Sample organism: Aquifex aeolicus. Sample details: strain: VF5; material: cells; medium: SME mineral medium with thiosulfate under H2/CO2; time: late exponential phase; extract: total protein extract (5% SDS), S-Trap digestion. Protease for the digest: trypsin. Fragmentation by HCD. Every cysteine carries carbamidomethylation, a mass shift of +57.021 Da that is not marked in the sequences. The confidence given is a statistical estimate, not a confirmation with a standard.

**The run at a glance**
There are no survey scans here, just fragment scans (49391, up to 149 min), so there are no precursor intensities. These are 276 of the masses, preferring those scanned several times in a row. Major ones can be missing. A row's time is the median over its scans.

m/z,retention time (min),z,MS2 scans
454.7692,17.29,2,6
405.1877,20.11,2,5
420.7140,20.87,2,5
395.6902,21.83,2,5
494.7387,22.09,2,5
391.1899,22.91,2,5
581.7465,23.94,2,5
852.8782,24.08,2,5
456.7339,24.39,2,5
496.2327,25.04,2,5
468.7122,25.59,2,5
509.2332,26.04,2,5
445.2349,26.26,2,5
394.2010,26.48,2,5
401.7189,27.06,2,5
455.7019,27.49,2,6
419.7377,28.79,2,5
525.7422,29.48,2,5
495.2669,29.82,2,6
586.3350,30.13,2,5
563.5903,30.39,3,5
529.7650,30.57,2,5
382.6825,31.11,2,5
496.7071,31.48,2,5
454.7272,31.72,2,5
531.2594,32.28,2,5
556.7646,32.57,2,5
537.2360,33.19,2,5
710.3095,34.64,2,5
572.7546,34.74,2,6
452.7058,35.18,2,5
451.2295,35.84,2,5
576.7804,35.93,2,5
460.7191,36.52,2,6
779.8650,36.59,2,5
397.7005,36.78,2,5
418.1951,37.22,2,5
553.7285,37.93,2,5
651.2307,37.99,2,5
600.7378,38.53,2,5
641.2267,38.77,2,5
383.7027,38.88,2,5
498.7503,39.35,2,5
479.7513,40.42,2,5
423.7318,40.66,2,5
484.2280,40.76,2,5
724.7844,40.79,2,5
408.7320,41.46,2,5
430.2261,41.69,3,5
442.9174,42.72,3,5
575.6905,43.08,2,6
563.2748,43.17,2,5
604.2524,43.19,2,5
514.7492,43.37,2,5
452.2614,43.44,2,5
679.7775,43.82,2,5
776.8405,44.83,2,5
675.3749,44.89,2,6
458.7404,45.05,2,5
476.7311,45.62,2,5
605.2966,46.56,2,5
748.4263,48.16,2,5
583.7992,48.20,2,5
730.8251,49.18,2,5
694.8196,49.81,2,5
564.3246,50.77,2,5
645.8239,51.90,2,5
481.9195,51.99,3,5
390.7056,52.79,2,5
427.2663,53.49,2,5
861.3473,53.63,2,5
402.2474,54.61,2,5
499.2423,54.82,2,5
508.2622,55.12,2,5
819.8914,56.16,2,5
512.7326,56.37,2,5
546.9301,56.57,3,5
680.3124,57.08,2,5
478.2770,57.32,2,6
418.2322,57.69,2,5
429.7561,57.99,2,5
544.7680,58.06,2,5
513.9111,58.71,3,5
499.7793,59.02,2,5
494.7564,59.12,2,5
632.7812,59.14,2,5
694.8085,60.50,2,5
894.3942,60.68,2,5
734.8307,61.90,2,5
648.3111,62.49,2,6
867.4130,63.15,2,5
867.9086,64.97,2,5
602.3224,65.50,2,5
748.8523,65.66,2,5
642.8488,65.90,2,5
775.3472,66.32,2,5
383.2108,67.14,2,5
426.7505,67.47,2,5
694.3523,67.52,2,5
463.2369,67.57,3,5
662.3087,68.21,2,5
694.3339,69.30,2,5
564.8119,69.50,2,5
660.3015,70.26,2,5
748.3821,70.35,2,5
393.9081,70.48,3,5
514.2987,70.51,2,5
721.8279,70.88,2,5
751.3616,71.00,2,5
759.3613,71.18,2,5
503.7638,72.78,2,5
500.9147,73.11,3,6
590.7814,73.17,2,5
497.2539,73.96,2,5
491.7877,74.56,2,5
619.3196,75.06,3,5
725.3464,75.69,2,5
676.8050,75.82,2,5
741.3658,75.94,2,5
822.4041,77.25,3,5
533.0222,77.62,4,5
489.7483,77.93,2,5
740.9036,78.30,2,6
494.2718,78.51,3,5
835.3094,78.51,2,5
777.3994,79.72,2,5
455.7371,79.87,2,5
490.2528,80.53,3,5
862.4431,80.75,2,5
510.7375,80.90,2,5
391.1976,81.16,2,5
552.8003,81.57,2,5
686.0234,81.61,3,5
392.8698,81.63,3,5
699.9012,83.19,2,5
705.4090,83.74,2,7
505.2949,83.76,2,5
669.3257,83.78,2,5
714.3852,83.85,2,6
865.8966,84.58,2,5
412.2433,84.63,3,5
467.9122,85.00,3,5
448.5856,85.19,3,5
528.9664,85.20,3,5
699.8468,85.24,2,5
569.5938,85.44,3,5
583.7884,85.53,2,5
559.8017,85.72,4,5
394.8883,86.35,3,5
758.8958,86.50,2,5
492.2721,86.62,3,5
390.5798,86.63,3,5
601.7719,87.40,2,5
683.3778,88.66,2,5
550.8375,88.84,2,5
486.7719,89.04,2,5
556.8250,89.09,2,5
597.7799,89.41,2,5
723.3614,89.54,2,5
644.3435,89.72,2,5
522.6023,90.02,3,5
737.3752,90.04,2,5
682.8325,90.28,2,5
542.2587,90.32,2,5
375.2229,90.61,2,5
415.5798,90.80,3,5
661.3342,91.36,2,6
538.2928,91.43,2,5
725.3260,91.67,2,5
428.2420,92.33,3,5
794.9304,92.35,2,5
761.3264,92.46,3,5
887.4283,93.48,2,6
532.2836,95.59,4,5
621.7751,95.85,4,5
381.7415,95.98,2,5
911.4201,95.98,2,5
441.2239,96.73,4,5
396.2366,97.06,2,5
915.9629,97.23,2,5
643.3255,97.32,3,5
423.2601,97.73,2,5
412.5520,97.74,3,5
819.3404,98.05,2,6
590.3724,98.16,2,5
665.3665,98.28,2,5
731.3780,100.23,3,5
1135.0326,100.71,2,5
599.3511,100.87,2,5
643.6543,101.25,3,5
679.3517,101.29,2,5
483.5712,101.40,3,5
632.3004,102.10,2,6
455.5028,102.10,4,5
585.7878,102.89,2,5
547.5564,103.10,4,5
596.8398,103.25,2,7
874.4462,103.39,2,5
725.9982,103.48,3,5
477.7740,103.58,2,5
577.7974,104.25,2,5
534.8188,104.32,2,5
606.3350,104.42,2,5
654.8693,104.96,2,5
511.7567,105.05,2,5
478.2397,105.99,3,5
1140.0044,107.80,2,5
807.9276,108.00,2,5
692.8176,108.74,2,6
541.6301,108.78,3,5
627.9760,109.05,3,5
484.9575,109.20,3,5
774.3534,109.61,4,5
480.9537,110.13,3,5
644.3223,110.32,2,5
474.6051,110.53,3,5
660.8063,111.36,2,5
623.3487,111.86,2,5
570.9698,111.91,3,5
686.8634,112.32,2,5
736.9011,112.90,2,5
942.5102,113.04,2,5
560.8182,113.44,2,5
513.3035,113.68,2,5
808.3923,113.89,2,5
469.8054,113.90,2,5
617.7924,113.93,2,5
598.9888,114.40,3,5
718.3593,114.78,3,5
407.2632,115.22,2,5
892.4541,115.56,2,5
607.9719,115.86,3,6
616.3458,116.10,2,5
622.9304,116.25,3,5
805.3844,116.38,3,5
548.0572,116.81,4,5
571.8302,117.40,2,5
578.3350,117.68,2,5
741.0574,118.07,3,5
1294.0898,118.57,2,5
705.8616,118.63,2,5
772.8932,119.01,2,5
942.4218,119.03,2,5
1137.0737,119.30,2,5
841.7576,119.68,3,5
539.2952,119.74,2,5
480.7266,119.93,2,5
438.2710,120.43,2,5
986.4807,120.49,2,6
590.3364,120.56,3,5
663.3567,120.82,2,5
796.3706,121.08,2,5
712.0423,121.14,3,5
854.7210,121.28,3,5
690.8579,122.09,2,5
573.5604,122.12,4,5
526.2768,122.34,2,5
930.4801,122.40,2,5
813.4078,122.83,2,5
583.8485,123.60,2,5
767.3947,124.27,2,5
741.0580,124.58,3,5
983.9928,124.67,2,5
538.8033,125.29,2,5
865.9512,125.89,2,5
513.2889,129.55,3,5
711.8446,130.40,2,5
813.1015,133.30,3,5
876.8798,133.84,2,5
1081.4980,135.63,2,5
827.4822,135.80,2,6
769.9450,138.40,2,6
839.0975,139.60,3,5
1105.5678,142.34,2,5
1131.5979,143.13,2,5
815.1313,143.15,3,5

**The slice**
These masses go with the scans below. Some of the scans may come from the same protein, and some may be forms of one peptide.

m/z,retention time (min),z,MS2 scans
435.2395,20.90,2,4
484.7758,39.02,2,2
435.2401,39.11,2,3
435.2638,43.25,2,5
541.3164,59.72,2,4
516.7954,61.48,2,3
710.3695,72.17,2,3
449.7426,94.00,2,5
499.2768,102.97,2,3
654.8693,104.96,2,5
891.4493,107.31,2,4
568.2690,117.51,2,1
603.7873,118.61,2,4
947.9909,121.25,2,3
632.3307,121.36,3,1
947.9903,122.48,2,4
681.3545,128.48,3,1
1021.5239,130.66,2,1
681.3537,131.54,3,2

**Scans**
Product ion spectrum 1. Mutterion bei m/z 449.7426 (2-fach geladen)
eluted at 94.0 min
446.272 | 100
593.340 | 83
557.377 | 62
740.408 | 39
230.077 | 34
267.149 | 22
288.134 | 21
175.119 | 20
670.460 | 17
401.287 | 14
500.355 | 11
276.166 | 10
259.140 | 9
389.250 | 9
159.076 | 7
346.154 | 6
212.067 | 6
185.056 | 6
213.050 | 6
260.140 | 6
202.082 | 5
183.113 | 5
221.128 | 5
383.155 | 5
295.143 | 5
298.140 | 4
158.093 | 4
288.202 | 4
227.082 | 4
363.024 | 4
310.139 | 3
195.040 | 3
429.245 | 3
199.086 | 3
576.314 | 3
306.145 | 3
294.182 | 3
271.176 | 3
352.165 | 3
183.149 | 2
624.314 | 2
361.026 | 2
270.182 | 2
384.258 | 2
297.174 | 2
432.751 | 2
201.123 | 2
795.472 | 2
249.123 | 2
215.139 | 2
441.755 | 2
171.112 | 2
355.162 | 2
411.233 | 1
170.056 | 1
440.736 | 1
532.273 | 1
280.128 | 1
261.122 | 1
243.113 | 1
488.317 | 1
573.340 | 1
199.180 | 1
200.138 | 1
Peak identities: {"175.119": "y1", "276.166": "y2", "389.250": "y3", "446.272": "y4", "593.340": "y5", "297.174": "y5^2", "740.408": "y6", "159.076": "b2", "306.145": "b3", "158.093": "y1-17", "259.140": "y2-17", "429.245": "y4-17", "576.314": "y5-17", "288.134": "b3-18", "440.736": "parent-18^2", "171.112": "int GI", "215.139": "int IT", "221.128": "int TF-28", "249.123": "int TF", "267.149": "int FF-28", "295.143": "int FF", "352.165": "int FFG"}
Possible sequences:
* GTFFGITR 99%
Protein: Ferredoxin oxidoreductase gamma subunit (forG2, O67231)

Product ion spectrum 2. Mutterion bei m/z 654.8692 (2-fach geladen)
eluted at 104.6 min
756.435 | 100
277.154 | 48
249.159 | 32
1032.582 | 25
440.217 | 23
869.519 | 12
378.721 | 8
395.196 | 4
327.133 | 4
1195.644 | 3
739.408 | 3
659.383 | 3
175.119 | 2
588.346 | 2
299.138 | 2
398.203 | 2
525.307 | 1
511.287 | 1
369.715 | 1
Peak identities: {"175.119": "y1", "588.346": "y5", "659.383": "y6", "756.435": "y7", "378.721": "y7^2", "869.519": "y8", "1032.582": "y9", "1195.644": "y10", "277.154": "b2", "440.217": "b3", "739.408": "y7-17", "369.715": "y7-18^2", "249.159": "a2", "299.138": "int YY-28", "327.133": "int YY", "398.203": "int PATQ", "511.287": "int PATQI"}
Possible sequences:
* IYYIPATQIAR 99%
Protein: Ferredoxin oxidoreductase gamma subunit (forG2, O67231)

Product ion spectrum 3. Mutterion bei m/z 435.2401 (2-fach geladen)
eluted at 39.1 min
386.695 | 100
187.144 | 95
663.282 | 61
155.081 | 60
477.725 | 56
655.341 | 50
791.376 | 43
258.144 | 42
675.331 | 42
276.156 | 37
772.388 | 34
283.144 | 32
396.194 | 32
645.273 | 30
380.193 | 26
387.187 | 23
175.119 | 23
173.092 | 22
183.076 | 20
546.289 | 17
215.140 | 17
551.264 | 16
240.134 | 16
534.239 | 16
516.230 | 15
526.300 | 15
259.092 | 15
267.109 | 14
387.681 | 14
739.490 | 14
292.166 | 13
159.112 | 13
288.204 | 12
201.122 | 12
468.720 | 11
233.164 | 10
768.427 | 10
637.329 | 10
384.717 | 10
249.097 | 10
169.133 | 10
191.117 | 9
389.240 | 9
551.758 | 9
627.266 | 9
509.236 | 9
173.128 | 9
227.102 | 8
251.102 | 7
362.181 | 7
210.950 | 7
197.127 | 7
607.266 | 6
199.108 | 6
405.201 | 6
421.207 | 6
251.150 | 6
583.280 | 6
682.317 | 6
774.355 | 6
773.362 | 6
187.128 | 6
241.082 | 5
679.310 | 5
Peak identities: {"276.156": "y2", "389.240": "y3", "526.300": "y4", "655.341": "y5", "768.427": "y6", "384.717": "y6^2", "215.140": "b2", "258.144": "y2-18", "637.329": "y5-18", "197.127": "b2-18", "187.144": "a2", "362.181": "int LEH-18", "380.193": "int LEH", "509.236": "int EHIE"}
Possible sequences:
* TLEHIEK 99%
Protein: Ferredoxin oxidoreductase gamma subunit (forG2, O67231)

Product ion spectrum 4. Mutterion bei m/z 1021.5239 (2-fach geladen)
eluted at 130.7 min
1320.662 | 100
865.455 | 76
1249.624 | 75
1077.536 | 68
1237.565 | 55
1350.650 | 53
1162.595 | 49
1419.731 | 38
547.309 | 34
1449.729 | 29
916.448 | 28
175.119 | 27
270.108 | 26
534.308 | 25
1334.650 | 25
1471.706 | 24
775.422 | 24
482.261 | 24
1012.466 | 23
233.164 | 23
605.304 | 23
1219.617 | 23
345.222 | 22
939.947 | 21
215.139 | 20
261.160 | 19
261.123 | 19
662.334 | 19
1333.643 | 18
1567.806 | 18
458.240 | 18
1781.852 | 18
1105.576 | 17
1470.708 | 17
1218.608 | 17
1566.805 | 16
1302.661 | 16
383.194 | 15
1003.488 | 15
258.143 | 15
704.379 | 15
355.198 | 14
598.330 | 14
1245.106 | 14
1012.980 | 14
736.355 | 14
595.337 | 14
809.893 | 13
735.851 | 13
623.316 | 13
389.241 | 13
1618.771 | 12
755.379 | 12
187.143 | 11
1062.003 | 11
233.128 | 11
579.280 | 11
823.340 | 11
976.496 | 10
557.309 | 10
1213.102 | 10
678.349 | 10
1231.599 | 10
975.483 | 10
Peak identities: {"389.241": "y3", "547.309": "y5", "662.334": "y6", "775.422": "y7", "1105.576": "y11", "1162.595": "y12", "1249.624": "y13", "1320.662": "y14", "1419.731": "y15", "1566.805": "y16", "261.160": "b2", "623.316": "b6", "258.143": "y2-18", "1302.661": "y14-18", "458.240": "b5-18", "605.304": "b6-18", "704.379": "b7-18", "976.496": "b11-18", "1077.536": "b12-18", "233.164": "a2", "1567.806": "y16+i"}
Possible sequences:
* FLGGTFVASGGTTALDSAIEK 99%
Protein: Ferredoxin oxidoreductase gamma subunit (forG2, O67231)

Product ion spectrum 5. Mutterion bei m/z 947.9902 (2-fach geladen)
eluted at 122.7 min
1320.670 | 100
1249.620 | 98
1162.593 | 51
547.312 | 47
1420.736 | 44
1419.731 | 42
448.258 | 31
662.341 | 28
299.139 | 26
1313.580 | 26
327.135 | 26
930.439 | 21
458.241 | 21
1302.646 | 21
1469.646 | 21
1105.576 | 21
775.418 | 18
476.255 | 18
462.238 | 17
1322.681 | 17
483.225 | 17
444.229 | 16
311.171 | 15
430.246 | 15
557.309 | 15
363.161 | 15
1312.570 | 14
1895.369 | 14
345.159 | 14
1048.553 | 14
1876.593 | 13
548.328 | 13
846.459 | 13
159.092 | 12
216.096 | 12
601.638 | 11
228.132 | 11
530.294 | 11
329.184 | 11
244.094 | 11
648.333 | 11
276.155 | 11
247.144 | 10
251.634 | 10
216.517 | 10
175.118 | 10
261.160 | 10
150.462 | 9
Compared with scan 4, this peptide measures about 147.07 Da lighter. The peaks in common include scan 4's y5, y6, y7, y11, y12, y13, y14 and y15. Shifted by that mass: scan 4's b6 to 476.255 (b5 here).
Peak identities: {"276.155": "y2", "547.312": "y5", "662.341": "y6", "775.418": "y7", "846.459": "y8", "1048.553": "y10", "1105.576": "y11", "1162.593": "y12", "1249.620": "y13", "1320.670": "y14", "1419.731": "y15", "228.132": "b3", "329.184": "b4", "476.255": "b5", "1302.646": "y14-18", "311.171": "b4-18", "458.241": "b5-18", "557.309": "b6-18", "448.258": "a5", "216.096": "int GGT", "247.144": "int FV", "1420.736": "y15+i"}
Possible sequences:
* LGGTFVASGGTTALDSAIEK 99%
Protein: Ferredoxin oxidoreductase gamma subunit (forG2, O67231)

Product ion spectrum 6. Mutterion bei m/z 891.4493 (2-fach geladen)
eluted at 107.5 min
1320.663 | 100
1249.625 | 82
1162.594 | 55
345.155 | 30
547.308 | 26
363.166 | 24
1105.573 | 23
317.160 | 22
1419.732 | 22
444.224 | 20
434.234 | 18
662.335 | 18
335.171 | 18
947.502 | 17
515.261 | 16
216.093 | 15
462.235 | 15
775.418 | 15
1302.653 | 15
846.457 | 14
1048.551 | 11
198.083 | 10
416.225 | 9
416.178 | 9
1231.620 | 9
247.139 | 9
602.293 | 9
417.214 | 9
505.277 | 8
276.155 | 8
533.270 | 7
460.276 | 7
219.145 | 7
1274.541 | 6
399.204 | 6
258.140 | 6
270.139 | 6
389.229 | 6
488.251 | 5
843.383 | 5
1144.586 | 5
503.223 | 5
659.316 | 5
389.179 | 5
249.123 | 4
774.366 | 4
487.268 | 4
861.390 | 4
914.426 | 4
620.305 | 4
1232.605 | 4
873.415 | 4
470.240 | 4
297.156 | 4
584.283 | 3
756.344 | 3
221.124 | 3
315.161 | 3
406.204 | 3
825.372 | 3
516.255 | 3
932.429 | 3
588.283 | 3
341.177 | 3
Compared with scan 5, this peptide measures about 113.08 Da lighter. Shared peaks include scan 5's y7, y8, y10, y11, y12, y13, y14 and y15. Shifted by that mass: scan 5's b5 to 363.166 (b4 here).
Peak identities: {"276.155": "y2", "460.276": "y4", "547.308": "y5", "662.335": "y6", "775.418": "y7", "846.457": "y8", "947.502": "y9", "1048.551": "y10", "1105.573": "y11", "1162.594": "y12", "1249.625": "y13", "1320.663": "y14", "1419.732": "y15", "363.166": "b4", "462.235": "b5", "533.270": "b6", "620.305": "b7", "1144.586": "y12-18", "1231.620": "y13-18", "1232.605": "y13-17", "1302.653": "y14-18", "345.155": "b4-18", "444.224": "b5-18", "515.261": "b6-18", "602.293": "b7-18", "659.316": "b8-18", "335.171": "a4", "505.277": "a6", "249.123": "int TF"}
Possible sequences:
* GGTFVASGGTTALDSAIEK 99%
Protein: Ferredoxin oxidoreductase gamma subunit (forG2, O67231)

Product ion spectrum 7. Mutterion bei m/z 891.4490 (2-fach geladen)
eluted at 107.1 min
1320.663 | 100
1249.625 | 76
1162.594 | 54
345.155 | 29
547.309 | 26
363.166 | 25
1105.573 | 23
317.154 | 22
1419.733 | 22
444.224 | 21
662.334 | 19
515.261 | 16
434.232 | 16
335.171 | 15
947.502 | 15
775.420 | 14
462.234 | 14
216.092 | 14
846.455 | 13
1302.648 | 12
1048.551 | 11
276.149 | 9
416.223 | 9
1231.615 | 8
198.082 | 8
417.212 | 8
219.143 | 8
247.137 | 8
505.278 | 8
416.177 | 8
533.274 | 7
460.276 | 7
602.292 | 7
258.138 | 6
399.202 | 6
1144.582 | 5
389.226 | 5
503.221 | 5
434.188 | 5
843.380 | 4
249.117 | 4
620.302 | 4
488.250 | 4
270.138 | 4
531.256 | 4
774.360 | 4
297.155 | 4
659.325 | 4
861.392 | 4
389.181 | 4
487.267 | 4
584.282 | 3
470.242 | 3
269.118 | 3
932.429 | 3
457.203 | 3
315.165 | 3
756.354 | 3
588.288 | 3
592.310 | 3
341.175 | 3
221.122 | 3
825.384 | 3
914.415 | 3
Same precursor as scan 6 and at about the same time. The peaks in common include scan 6's y8, y9, y10, y11, y12, y13, y14 and y15.
Peak identities: {"460.276": "y4", "547.309": "y5", "662.334": "y6", "775.420": "y7", "846.455": "y8", "947.502": "y9", "1048.551": "y10", "1105.573": "y11", "1162.594": "y12", "1249.625": "y13", "1320.663": "y14", "1419.733": "y15", "363.166": "b4", "462.234": "b5", "533.274": "b6", "620.302": "b7", "1144.582": "y12-18", "1231.615": "y13-18", "1302.648": "y14-18", "345.155": "b4-18", "444.224": "b5-18", "515.261": "b6-18", "602.292": "b7-18", "335.171": "a4", "505.278": "a6", "592.310": "a7", "315.165": "int VASG"}
Possible sequences:
* GGTFVASGGTTALDSAIEK 99%
Protein: Ferredoxin oxidoreductase gamma subunit (forG2, O67231)

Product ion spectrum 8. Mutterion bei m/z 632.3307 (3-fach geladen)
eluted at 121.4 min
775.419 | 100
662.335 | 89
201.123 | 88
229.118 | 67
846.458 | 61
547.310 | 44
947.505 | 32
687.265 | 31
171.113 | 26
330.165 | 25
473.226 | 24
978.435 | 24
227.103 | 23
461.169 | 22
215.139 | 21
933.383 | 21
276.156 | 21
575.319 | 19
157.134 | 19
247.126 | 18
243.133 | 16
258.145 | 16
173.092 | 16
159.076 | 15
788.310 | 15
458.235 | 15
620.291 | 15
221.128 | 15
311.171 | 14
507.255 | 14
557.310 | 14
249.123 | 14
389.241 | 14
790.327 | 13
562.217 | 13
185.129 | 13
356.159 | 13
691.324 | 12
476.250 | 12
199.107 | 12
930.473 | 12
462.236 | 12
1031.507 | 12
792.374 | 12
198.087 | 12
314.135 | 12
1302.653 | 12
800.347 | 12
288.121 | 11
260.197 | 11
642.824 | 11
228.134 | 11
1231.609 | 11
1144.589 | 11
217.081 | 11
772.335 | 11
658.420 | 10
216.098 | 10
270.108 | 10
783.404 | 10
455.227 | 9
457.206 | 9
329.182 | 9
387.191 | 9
The same neutral mass as scan 5, in a different charge state. Shared peaks include scan 5's b3, b4, b5, y2, y5, y6, y7 and y8.
Peak identities: {"276.156": "y2", "389.241": "y3", "547.310": "y5", "662.335": "y6", "775.419": "y7", "846.458": "y8", "947.505": "y9", "171.113": "b2", "228.134": "b3", "329.182": "b4", "476.250": "b5", "575.319": "b6", "258.145": "y2-18", "1144.589": "y12-18", "1231.609": "y13-18", "1302.653": "y14-18", "311.171": "b4-18", "458.235": "b5-18", "557.310": "b6-18", "930.473": "b11-18", "1031.507": "b12-18", "157.134": "int AL-28", "159.076": "int GT", "173.092": "int TA", "185.129": "int AL", "198.087": "int GGT-18", "201.123": "int LD-28", "215.139": "int IE-28", "216.098": "int GGT", "221.128": "int TF-28", "229.118": "int LD", "243.133": "int IE", "249.123": "int TF"}
Possible sequences:
* LGGTFVASGGTTALDSAIEK 99%
Protein: Ferredoxin oxidoreductase gamma subunit (forG2, O67231)

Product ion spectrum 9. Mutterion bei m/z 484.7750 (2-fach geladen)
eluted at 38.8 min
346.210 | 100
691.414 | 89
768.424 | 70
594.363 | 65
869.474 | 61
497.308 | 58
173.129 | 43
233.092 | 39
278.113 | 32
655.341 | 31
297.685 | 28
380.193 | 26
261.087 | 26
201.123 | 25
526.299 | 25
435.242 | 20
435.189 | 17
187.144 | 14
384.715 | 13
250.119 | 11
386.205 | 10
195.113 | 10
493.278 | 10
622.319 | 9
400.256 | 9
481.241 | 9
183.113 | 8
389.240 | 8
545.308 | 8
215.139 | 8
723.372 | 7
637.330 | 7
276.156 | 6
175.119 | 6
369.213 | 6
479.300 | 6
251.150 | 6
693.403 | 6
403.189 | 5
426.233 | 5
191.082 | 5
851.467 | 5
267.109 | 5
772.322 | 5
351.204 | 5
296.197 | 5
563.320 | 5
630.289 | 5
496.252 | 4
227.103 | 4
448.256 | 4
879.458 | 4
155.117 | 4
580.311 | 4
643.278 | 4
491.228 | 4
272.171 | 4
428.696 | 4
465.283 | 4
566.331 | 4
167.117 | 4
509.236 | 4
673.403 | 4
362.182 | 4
Against scan 3, the neutral mass is about 99.07 Da heavier. Shared peaks include scan 3's y2, y3, y4, y5, y6 and y6^2.
Peak identities: {"276.156": "y2", "389.240": "y3", "526.299": "y4", "655.341": "y5", "768.424": "y6", "384.715": "y6^2", "869.474": "y7", "435.242": "y7^2", "201.123": "b2", "580.311": "b5", "637.330": "y5-18", "851.467": "y7-18", "426.233": "y7-18^2", "183.113": "b2-18", "296.197": "b3-18", "173.129": "a2", "362.182": "int LEH-18", "380.193": "int LEH", "481.241": "int TLEH", "493.278": "int LEHI", "509.236": "int EHIE"}
Possible sequences:
* VTLEHIEK 99%
Protein: Ferredoxin oxidoreductase gamma subunit (forG2, O67231)

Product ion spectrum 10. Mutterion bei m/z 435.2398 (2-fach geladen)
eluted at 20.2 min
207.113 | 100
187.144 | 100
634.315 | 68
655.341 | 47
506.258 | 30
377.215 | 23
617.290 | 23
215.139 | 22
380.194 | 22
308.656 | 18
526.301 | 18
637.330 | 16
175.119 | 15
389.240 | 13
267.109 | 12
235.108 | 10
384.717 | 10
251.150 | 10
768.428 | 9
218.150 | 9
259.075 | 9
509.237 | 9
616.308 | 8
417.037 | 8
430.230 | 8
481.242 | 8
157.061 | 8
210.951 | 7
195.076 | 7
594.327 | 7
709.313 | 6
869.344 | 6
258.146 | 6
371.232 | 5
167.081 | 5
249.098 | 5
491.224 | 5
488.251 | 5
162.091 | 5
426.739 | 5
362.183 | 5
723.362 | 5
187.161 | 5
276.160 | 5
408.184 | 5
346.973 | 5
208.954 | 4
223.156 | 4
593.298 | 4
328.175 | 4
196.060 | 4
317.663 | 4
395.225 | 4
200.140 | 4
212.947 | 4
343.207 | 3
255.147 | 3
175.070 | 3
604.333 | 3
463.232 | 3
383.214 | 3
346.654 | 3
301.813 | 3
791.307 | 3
The same precursor as scan 3, but 19 min earlier. Shared peaks include that scan's b2, y3, y4, y5, y6 and y6^2.
Peak identities: {"389.240": "y3", "526.301": "y4", "655.341": "y5", "328.175": "y5^2", "768.428": "y6", "384.717": "y6^2", "215.139": "b2", "481.242": "b4", "594.327": "b5", "723.362": "b6", "258.146": "y2-18", "371.232": "y3-18", "637.330": "y5-18", "463.232": "b4-18", "187.144": "a2", "362.183": "int LEH-18", "380.194": "int LEH", "509.237": "int EHIE"}
Possible sequences:
* TLEHIEK 99%
Protein: Ferredoxin oxidoreductase gamma subunit (forG2, O67231)

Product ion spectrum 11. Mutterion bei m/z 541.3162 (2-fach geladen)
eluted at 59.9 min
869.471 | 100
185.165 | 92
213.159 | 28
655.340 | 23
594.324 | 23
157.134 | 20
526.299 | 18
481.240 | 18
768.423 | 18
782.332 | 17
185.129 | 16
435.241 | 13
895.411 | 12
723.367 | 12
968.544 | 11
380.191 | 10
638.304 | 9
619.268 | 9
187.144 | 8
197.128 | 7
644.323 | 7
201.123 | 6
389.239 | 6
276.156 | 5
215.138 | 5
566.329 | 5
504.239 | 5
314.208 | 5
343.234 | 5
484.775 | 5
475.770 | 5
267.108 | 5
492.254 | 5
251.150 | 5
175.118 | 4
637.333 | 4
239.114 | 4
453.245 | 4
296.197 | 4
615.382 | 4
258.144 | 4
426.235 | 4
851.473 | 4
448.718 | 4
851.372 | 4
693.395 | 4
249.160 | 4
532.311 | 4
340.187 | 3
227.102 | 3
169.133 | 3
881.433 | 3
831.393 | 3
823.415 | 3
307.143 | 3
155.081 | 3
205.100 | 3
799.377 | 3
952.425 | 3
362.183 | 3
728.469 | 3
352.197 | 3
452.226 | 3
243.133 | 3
Against scan 9, this peptide measures about 113.08 Da heavier. Recurring here: that scan's y2, y3, y4, y5, y6, y7 and y7^2. Shifted by that mass: scan 9's b2 to 314.208 (b3 here), b5 to 693.395 (b6 here).
Peak identities: {"276.156": "y2", "389.239": "y3", "526.299": "y4", "655.340": "y5", "768.423": "y6", "869.471": "y7", "435.241": "y7^2", "968.544": "y8", "484.775": "y8^2", "213.159": "b2", "314.208": "b3", "693.395": "b6", "258.144": "y2-18", "637.333": "y5-18", "426.235": "y7-18^2", "475.770": "y8-18^2", "296.197": "b3-18", "185.165": "a2", "532.311": "parent-18^2", "187.144": "int TL-28", "197.128": "int TL-18", "201.123": "int VT", "215.138": "int TL", "239.114": "int EH-28", "243.133": "int LE", "251.150": "int HI", "267.108": "int EH", "362.183": "int LEH-18", "380.191": "int LEH", "481.240": "int TLEH"}
Possible sequences:
* LVTLEHIEK 99%
Protein: Ferredoxin oxidoreductase gamma subunit (forG2, O67231)

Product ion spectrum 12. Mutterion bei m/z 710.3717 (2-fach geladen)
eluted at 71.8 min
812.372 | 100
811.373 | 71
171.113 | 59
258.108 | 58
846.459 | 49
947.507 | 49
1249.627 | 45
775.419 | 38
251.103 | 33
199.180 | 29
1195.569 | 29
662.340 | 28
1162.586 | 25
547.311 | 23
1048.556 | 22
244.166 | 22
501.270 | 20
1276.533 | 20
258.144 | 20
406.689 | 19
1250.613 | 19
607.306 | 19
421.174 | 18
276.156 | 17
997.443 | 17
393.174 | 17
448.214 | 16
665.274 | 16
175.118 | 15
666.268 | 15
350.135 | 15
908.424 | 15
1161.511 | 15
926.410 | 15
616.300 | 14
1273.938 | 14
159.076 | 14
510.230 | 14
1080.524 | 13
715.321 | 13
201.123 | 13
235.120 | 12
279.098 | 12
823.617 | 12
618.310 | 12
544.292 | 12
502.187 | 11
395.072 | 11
Against scan 7, the neutral mass is about 362.15 Da lighter. Shared peaks include scan 7's y5, y6, y7, y8, y9, y10, y12 and y13. Shifted by that mass: that scan's b7 to 258.144 (b3 here).
Peak identities: {"276.156": "y2", "547.311": "y5", "662.340": "y6", "775.419": "y7", "846.459": "y8", "947.507": "y9", "1048.556": "y10", "1162.586": "y12", "1249.627": "y13", "171.113": "b2", "258.144": "b3", "544.292": "y11-18^2"}
Possible sequences:
* VASGGTTALDSAIEK 99%
Protein: Ferredoxin oxidoreductase gamma subunit (forG2, O67231)

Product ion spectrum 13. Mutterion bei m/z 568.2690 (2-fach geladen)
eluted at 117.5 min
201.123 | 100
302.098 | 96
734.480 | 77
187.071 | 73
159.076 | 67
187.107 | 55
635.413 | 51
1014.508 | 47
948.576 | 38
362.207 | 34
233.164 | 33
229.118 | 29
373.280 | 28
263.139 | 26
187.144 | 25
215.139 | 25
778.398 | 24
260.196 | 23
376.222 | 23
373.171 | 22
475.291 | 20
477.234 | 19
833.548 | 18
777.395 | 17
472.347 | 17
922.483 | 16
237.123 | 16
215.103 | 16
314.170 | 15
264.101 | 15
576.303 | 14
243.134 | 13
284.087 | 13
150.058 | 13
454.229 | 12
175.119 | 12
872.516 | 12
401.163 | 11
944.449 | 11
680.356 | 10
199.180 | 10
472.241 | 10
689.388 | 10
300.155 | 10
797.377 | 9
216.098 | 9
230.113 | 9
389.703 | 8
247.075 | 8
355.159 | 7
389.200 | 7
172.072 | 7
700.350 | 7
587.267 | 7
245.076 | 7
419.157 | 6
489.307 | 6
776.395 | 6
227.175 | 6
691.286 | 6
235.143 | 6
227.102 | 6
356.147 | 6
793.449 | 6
Peak identities: {"150.058": "y1", "264.101": "y2", "229.118": "b2", "300.155": "b3", "587.267": "b6", "700.350": "b7", "247.075": "y2-17", "419.157": "y4-17", "201.123": "a2"}
Possible sequences:
* DIAGTELATNM 85%
* anything else 15%
Protein: Ferredoxin oxidoreductase gamma subunit (forG2, O67231)

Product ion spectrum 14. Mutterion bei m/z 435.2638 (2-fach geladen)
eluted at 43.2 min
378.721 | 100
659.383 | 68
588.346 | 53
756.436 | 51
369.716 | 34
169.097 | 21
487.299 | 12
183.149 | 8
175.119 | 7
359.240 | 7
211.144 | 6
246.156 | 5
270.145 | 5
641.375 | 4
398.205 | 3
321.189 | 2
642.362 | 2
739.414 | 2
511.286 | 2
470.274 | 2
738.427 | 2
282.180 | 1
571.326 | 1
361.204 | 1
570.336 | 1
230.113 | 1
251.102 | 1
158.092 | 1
Against scan 2, the neutral mass is about 439.21 Da lighter. Shared peaks include scan 2's y1, y5, y6, y7 and y7^2.
Peak identities: {"175.119": "y1", "246.156": "y2", "359.240": "y3", "487.299": "y4", "588.346": "y5", "659.383": "y6", "756.436": "y7", "378.721": "y7^2", "211.144": "b2", "282.180": "b3", "511.286": "b5", "158.092": "y1-17", "470.274": "y4-17", "570.336": "y5-18", "641.375": "y6-18", "642.362": "y6-17", "321.189": "y6-18^2", "738.427": "y7-18", "739.414": "y7-17", "369.716": "y7-18^2", "183.149": "a2", "169.097": "int PA", "230.113": "int TQ", "270.145": "int PAT", "398.205": "int PATQ"}
Possible sequences:
* IPATQIAR 99%
Protein: Ferredoxin oxidoreductase gamma subunit (forG2, O67231)

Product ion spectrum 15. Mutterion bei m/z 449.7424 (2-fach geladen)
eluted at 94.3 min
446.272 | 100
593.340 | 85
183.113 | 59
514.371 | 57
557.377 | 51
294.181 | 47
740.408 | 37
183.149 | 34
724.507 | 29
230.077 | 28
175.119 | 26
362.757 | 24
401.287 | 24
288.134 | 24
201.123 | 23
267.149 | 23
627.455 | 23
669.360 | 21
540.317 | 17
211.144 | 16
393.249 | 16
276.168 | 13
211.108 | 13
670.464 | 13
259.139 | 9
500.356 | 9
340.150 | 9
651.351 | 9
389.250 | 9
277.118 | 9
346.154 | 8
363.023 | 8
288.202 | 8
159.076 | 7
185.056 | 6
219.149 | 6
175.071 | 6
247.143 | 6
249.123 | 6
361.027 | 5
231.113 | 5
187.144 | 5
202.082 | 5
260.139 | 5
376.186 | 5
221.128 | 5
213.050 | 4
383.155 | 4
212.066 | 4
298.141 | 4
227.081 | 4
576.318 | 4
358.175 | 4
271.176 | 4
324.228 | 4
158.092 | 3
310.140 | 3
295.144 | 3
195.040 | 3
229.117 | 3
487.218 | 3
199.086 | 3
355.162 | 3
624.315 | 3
Same precursor as scan 1 and at about the same time. Shared peaks include that scan's b2, y1, y2, y3, y4, y5 and y6.
Peak identities: {"175.119": "y1", "276.168": "y2", "389.250": "y3", "446.272": "y4", "593.340": "y5", "740.408": "y6", "159.076": "b2", "158.092": "y1-17", "259.139": "y2-17", "576.318": "y5-17", "288.134": "b3-18"}
Possible sequences:
* GTFFGITR 99%
Protein: Ferredoxin oxidoreductase gamma subunit (forG2, O67231)

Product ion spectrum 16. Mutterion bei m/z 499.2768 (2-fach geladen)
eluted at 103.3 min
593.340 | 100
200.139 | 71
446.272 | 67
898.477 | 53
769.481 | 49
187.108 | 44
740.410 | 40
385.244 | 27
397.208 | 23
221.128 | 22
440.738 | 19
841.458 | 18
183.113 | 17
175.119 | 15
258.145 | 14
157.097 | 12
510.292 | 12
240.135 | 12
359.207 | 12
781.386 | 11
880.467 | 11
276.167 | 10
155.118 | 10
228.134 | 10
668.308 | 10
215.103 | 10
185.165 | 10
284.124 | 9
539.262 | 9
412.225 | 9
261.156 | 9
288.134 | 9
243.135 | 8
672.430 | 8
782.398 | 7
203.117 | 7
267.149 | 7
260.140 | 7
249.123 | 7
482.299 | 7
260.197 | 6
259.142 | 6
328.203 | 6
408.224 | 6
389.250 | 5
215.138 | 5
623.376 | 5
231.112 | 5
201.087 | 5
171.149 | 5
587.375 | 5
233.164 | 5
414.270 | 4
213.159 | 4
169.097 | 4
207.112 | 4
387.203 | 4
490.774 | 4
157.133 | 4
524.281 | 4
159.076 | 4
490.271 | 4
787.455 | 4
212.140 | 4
Against scan 1, this peptide measures about 99.07 Da heavier. Recurring here: that scan's y1, y2, y3, y4, y5 and y6. Moved by the same mass: scan 1's b2 to 258.145 (b3 here).
Peak identities: {"175.119": "y1", "276.167": "y2", "389.250": "y3", "446.272": "y4", "593.340": "y5", "740.410": "y6", "841.458": "y7", "898.477": "y8", "157.097": "b2", "258.145": "b3", "259.142": "y2-17", "412.225": "y7-18^2", "880.467": "y8-18", "440.738": "y8-18^2", "240.135": "b3-18", "387.203": "b4-18", "490.271": "parent-18^2", "159.076": "int GT", "215.138": "int IT", "221.128": "int TF-28", "231.112": "int TF-18", "249.123": "int TF", "490.774": "parent-18^2+i"}
Possible sequences:
* VGTFFGITR 99%
Protein: Ferredoxin oxidoreductase gamma subunit (forG2, O67231)

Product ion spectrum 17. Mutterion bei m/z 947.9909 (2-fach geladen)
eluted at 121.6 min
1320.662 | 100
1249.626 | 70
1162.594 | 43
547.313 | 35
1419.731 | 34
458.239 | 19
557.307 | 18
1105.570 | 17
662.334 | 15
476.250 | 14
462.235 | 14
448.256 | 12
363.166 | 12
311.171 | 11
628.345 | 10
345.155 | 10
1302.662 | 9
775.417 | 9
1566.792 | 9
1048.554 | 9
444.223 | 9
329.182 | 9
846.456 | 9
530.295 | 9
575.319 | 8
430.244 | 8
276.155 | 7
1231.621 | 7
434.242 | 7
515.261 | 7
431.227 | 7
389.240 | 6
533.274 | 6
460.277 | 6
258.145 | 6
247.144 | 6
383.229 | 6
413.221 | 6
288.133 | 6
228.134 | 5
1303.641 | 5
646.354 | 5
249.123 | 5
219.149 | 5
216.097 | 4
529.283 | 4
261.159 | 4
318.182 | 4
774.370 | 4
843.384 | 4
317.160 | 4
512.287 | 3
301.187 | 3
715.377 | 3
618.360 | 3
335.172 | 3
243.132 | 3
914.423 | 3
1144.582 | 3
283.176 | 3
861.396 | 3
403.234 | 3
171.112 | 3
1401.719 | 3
The same precursor as scan 5. Recurring here: that scan's y7, y8, y10, y11, y12, y13, y14 and y15.
Peak identities: {"276.155": "y2", "389.240": "y3", "460.277": "y4", "547.313": "y5", "662.334": "y6", "775.417": "y7", "846.456": "y8", "1048.554": "y10", "1105.570": "y11", "1162.594": "y12", "1249.626": "y13", "1320.662": "y14", "1419.731": "y15", "1566.792": "y16", "171.112": "b2", "228.134": "b3", "329.182": "b4", "476.250": "b5", "575.319": "b6", "646.354": "b7", "258.145": "y2-18", "1144.582": "y12-18", "1231.621": "y13-18", "1302.662": "y14-18", "1303.641": "y14-17", "1401.719": "y15-18", "311.171": "b4-18", "458.239": "b5-18", "557.307": "b6-18", "628.345": "b7-18", "715.377": "b8-18", "301.187": "a4", "448.256": "a5", "618.360": "a7", "216.097": "int GGT", "219.149": "int FV-28", "243.132": "int IE", "247.144": "int FV", "249.123": "int TF", "318.182": "int FVA", "363.166": "int GGTF"}
Possible sequences:
* LGGTFVASGGTTALDSAIEK 99%
Protein: Ferredoxin oxidoreductase gamma subunit (forG2, O67231)

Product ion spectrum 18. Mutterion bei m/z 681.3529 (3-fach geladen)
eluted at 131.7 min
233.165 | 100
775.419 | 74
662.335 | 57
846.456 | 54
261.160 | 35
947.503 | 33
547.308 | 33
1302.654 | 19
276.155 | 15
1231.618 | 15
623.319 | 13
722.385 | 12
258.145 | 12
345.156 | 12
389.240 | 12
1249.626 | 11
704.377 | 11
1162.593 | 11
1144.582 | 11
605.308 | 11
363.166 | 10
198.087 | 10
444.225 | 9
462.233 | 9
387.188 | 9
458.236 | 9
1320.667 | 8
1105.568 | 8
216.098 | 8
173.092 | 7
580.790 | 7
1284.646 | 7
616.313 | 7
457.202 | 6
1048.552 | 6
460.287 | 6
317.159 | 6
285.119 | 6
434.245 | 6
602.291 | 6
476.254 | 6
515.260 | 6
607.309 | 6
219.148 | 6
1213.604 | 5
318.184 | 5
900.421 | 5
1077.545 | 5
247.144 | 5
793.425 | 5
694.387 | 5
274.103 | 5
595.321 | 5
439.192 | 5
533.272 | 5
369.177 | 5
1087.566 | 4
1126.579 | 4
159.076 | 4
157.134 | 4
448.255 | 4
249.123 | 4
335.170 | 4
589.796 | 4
Same neutral mass as scan 4, in a different charge state. Shared peaks include that scan's y3, y5, y6, y7, y11, y12, y13 and y14.
Peak identities: {"276.155": "y2", "389.240": "y3", "547.308": "y5", "662.335": "y6", "775.419": "y7", "846.456": "y8", "947.503": "y9", "1048.552": "y10", "1105.568": "y11", "1162.593": "y12", "1249.626": "y13", "1320.667": "y14", "261.160": "b2", "318.184": "b3", "476.254": "b5", "623.319": "b6", "722.385": "b7", "793.425": "b8", "258.145": "y2-18", "1087.566": "y11-18", "1144.582": "y12-18", "1231.618": "y13-18", "616.313": "y13-18^2", "1302.654": "y14-18", "458.236": "b5-18", "605.308": "b6-18", "704.377": "b7-18", "1077.545": "b12-18", "233.165": "a2", "448.255": "a5", "595.321": "a6", "694.387": "a7", "159.076": "int GT", "173.092": "int TA", "198.087": "int GGT-18", "216.098": "int GGT", "219.148": "int FV-28", "247.144": "int FV", "249.123": "int TF", "274.103": "int DSA", "363.166": "int GGTF", "387.188": "int ALDS"}
Possible sequences:
* FLGGTFVASGGTTALDSAIEK 99%
Protein: Ferredoxin oxidoreductase gamma subunit (forG2, O67231)

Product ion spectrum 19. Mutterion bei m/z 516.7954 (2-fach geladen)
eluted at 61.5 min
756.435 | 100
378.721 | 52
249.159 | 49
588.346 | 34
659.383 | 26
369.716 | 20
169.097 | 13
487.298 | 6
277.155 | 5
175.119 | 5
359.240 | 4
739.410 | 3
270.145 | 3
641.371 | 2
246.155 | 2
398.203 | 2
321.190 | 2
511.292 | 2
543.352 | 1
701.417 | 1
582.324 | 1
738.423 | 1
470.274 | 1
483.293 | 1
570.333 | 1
Relative to scan 14, this peptide measures about 163.06 Da heavier. Recurring here: scan 14's y1, y2, y3, y4, y5, y6, y7 and y7^2.
Peak identities: {"175.119": "y1", "246.155": "y2", "359.240": "y3", "487.298": "y4", "588.346": "y5", "659.383": "y6", "756.435": "y7", "378.721": "y7^2", "277.155": "b2", "470.274": "y4-17", "570.333": "y5-18", "641.371": "y6-18", "321.190": "y6-18^2", "738.423": "y7-18", "739.410": "y7-17", "369.716": "y7-18^2", "249.159": "a2", "169.097": "int PA", "270.145": "int PAT", "398.203": "int PATQ", "582.324": "int PATQIA"}
Possible sequences:
* YIPATQIAR 99%
Protein: Ferredoxin oxidoreductase gamma subunit (forG2, O67231)

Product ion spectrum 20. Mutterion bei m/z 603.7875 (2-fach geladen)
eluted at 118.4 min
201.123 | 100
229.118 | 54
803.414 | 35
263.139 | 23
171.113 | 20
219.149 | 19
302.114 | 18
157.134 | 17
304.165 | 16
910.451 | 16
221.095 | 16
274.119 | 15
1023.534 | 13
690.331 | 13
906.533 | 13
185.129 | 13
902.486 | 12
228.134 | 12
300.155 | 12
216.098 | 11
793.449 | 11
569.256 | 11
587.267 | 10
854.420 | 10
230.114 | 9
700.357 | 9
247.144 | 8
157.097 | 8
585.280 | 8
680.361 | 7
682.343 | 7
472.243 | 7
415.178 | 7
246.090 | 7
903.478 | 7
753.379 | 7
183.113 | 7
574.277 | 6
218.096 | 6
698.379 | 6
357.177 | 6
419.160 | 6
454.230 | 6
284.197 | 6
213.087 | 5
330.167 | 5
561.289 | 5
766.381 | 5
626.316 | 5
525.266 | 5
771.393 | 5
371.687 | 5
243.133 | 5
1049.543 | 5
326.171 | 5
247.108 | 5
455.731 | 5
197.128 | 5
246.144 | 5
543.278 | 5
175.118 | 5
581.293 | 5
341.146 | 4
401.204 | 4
Relative to scan 13, this peptide measures about 71.04 Da heavier. The peaks in common include scan 13's b2, b3, b6 and b7. Moved by the same mass: that scan's y1 to 221.095 (y2 here).
Peak identities: {"221.095": "y2", "229.118": "b2", "300.155": "b3", "357.177": "b4", "587.267": "b6", "700.357": "b7", "771.393": "b8", "419.160": "y4-17", "569.256": "b6-18", "682.343": "b7-18", "753.379": "b8-18", "854.420": "b9-18", "201.123": "a2", "230.114": "int AGT", "401.204": "int GTEL"}
Possible sequences:
* DIAGTELATNMA 99%
Protein: Ferredoxin oxidoreductase gamma subunit (forG2, O67231)

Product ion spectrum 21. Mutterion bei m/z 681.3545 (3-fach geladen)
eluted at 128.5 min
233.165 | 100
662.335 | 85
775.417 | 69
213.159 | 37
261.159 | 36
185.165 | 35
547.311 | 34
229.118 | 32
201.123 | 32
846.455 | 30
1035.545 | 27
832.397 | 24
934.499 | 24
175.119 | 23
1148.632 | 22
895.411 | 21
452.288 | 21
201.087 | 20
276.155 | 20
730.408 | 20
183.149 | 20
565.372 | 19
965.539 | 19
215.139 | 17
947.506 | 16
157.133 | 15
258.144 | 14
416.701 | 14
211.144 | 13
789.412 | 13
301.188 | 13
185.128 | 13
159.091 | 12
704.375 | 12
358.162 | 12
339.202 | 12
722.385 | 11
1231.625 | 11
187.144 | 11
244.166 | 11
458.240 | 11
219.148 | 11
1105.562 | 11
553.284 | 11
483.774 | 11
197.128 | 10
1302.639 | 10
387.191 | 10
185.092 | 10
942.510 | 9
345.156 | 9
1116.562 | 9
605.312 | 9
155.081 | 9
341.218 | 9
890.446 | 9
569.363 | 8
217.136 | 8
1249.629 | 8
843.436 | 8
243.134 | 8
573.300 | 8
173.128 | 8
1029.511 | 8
Same precursor as scan 18, but 3 min earlier. The peaks in common include scan 18's y2, y5, y6, y7, y8, y9, y11 and y13.
Peak identities: {"276.155": "y2", "547.311": "y5", "662.335": "y6", "775.417": "y7", "846.455": "y8", "947.506": "y9", "1105.562": "y11", "553.284": "y11^2", "1249.629": "y13", "261.159": "b2", "722.385": "b7", "258.144": "y2-18", "1231.625": "y13-18", "1302.639": "y14-18", "458.240": "b5-18", "605.312": "b6-18", "704.375": "b7-18", "233.165": "a2", "157.133": "int AL-28", "185.128": "int AL", "201.123": "int LD-28", "215.139": "int IE-28", "229.118": "int LD", "243.134": "int IE"}
Possible sequences:
* FLGGTFVASGGTTALDSAIEK 99%
Protein: Ferredoxin oxidoreductase gamma subunit (forG2, O67231)

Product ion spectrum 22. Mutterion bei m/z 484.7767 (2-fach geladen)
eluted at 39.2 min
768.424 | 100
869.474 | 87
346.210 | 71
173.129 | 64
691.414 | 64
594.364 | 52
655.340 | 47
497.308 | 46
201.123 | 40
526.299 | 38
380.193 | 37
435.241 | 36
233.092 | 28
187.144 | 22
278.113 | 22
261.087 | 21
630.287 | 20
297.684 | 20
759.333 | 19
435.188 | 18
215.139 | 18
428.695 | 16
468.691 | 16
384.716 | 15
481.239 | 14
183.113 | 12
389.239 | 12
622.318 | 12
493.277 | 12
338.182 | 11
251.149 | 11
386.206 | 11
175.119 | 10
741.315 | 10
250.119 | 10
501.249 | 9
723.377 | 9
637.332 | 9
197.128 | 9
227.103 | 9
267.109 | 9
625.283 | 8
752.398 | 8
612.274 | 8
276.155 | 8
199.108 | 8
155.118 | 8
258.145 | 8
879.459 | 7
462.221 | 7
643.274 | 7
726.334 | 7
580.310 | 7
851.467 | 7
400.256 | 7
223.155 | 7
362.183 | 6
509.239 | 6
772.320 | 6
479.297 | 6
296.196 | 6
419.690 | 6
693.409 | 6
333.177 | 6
Same precursor as scan 9 and at about the same time. Recurring here: scan 9's y2, y3, y4, y5, y6, y6^2, y7 and y7^2.
Peak identities: {"276.155": "y2", "389.239": "y3", "526.299": "y4", "655.340": "y5", "768.424": "y6", "384.716": "y6^2", "869.474": "y7", "435.241": "y7^2", "201.123": "b2", "580.310": "b5", "258.145": "y2-18", "637.332": "y5-18", "851.467": "y7-18", "183.113": "b2-18", "296.196": "b3-18", "173.129": "a2", "362.183": "int LEH-18", "380.193": "int LEH", "481.239": "int TLEH", "493.277": "int LEHI", "509.239": "int EHIE"}
Possible sequences:
* VTLEHIEK 90%
Protein: Ferredoxin oxidoreductase gamma subunit (forG2, O67231)

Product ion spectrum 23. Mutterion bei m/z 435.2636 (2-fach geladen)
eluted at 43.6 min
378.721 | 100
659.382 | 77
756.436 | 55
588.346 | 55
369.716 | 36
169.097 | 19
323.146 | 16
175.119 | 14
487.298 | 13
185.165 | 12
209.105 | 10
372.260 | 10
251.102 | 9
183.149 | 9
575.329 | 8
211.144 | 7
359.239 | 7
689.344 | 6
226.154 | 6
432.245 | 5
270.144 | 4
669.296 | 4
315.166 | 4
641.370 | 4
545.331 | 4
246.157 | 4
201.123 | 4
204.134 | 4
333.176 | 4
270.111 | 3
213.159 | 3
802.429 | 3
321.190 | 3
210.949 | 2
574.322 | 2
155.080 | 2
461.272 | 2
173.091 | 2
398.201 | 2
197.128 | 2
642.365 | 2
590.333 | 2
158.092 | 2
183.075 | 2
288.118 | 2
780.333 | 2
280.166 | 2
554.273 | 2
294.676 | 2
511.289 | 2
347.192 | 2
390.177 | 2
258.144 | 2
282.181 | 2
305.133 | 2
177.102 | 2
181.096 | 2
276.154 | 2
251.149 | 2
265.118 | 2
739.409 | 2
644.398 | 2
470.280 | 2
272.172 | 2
The same precursor as scan 14 and at about the same time. Shared peaks include scan 14's y1, y2, y3, y4, y5, y6, y7 and y7^2.
Peak identities: {"175.119": "y1", "246.157": "y2", "359.239": "y3", "487.298": "y4", "588.346": "y5", "294.676": "y5^2", "659.382": "y6", "756.436": "y7", "378.721": "y7^2", "211.144": "b2", "282.181": "b3", "511.289": "b5", "158.092": "y1-17", "641.370": "y6-18", "321.190": "y6-18^2", "739.409": "y7-17", "369.716": "y7-18^2", "183.149": "a2", "155.080": "int AT-18", "169.097": "int PA", "173.091": "int AT", "270.144": "int PAT", "398.201": "int PATQ"}
Possible sequences:
* IPATQIAR 99%
Protein: Ferredoxin oxidoreductase gamma subunit (forG2, O67231)

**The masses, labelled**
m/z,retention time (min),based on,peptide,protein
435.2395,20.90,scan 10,TLEHIEK,forG2
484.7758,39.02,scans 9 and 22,VTLEHIEK,forG2
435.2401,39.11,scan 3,TLEHIEK,forG2
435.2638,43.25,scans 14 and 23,IPATQIAR,forG2
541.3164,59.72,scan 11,LVTLEHIEK,forG2
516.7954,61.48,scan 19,YIPATQIAR,forG2
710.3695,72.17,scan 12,VASGGTTALDSAIEK,forG2
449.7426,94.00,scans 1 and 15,GTFFGITR,forG2
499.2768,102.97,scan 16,VGTFFGITR,forG2
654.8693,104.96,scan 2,IYYIPATQIAR,forG2
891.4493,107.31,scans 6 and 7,GGTFVASGGTTALDSAIEK,forG2
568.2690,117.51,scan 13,DIAGTELATNM,forG2
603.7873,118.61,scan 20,DIAGTELATNMA,forG2
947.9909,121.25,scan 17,LGGTFVASGGTTALDSAIEK,forG2
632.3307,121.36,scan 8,LGGTFVASGGTTALDSAIEK,forG2
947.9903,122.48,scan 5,LGGTFVASGGTTALDSAIEK,forG2
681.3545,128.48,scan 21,FLGGTFVASGGTTALDSAIEK,forG2
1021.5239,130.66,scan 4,FLGGTFVASGGTTALDSAIEK,forG2
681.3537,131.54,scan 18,FLGGTFVASGGTTALDSAIEK,forG2

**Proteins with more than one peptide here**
- Scans 1, 2, 3, 4, 5, 6, 7, 8, 9, 10, 11, 12, 13, 14, 15, 16, 17, 18, 19, 20, 21, 22 and 23: 14 peptides of Ferredoxin oxidoreductase gamma subunit (forG2, O67231). These scans cover residues 124-146, 148-165 and 171-191 of its 230 residues.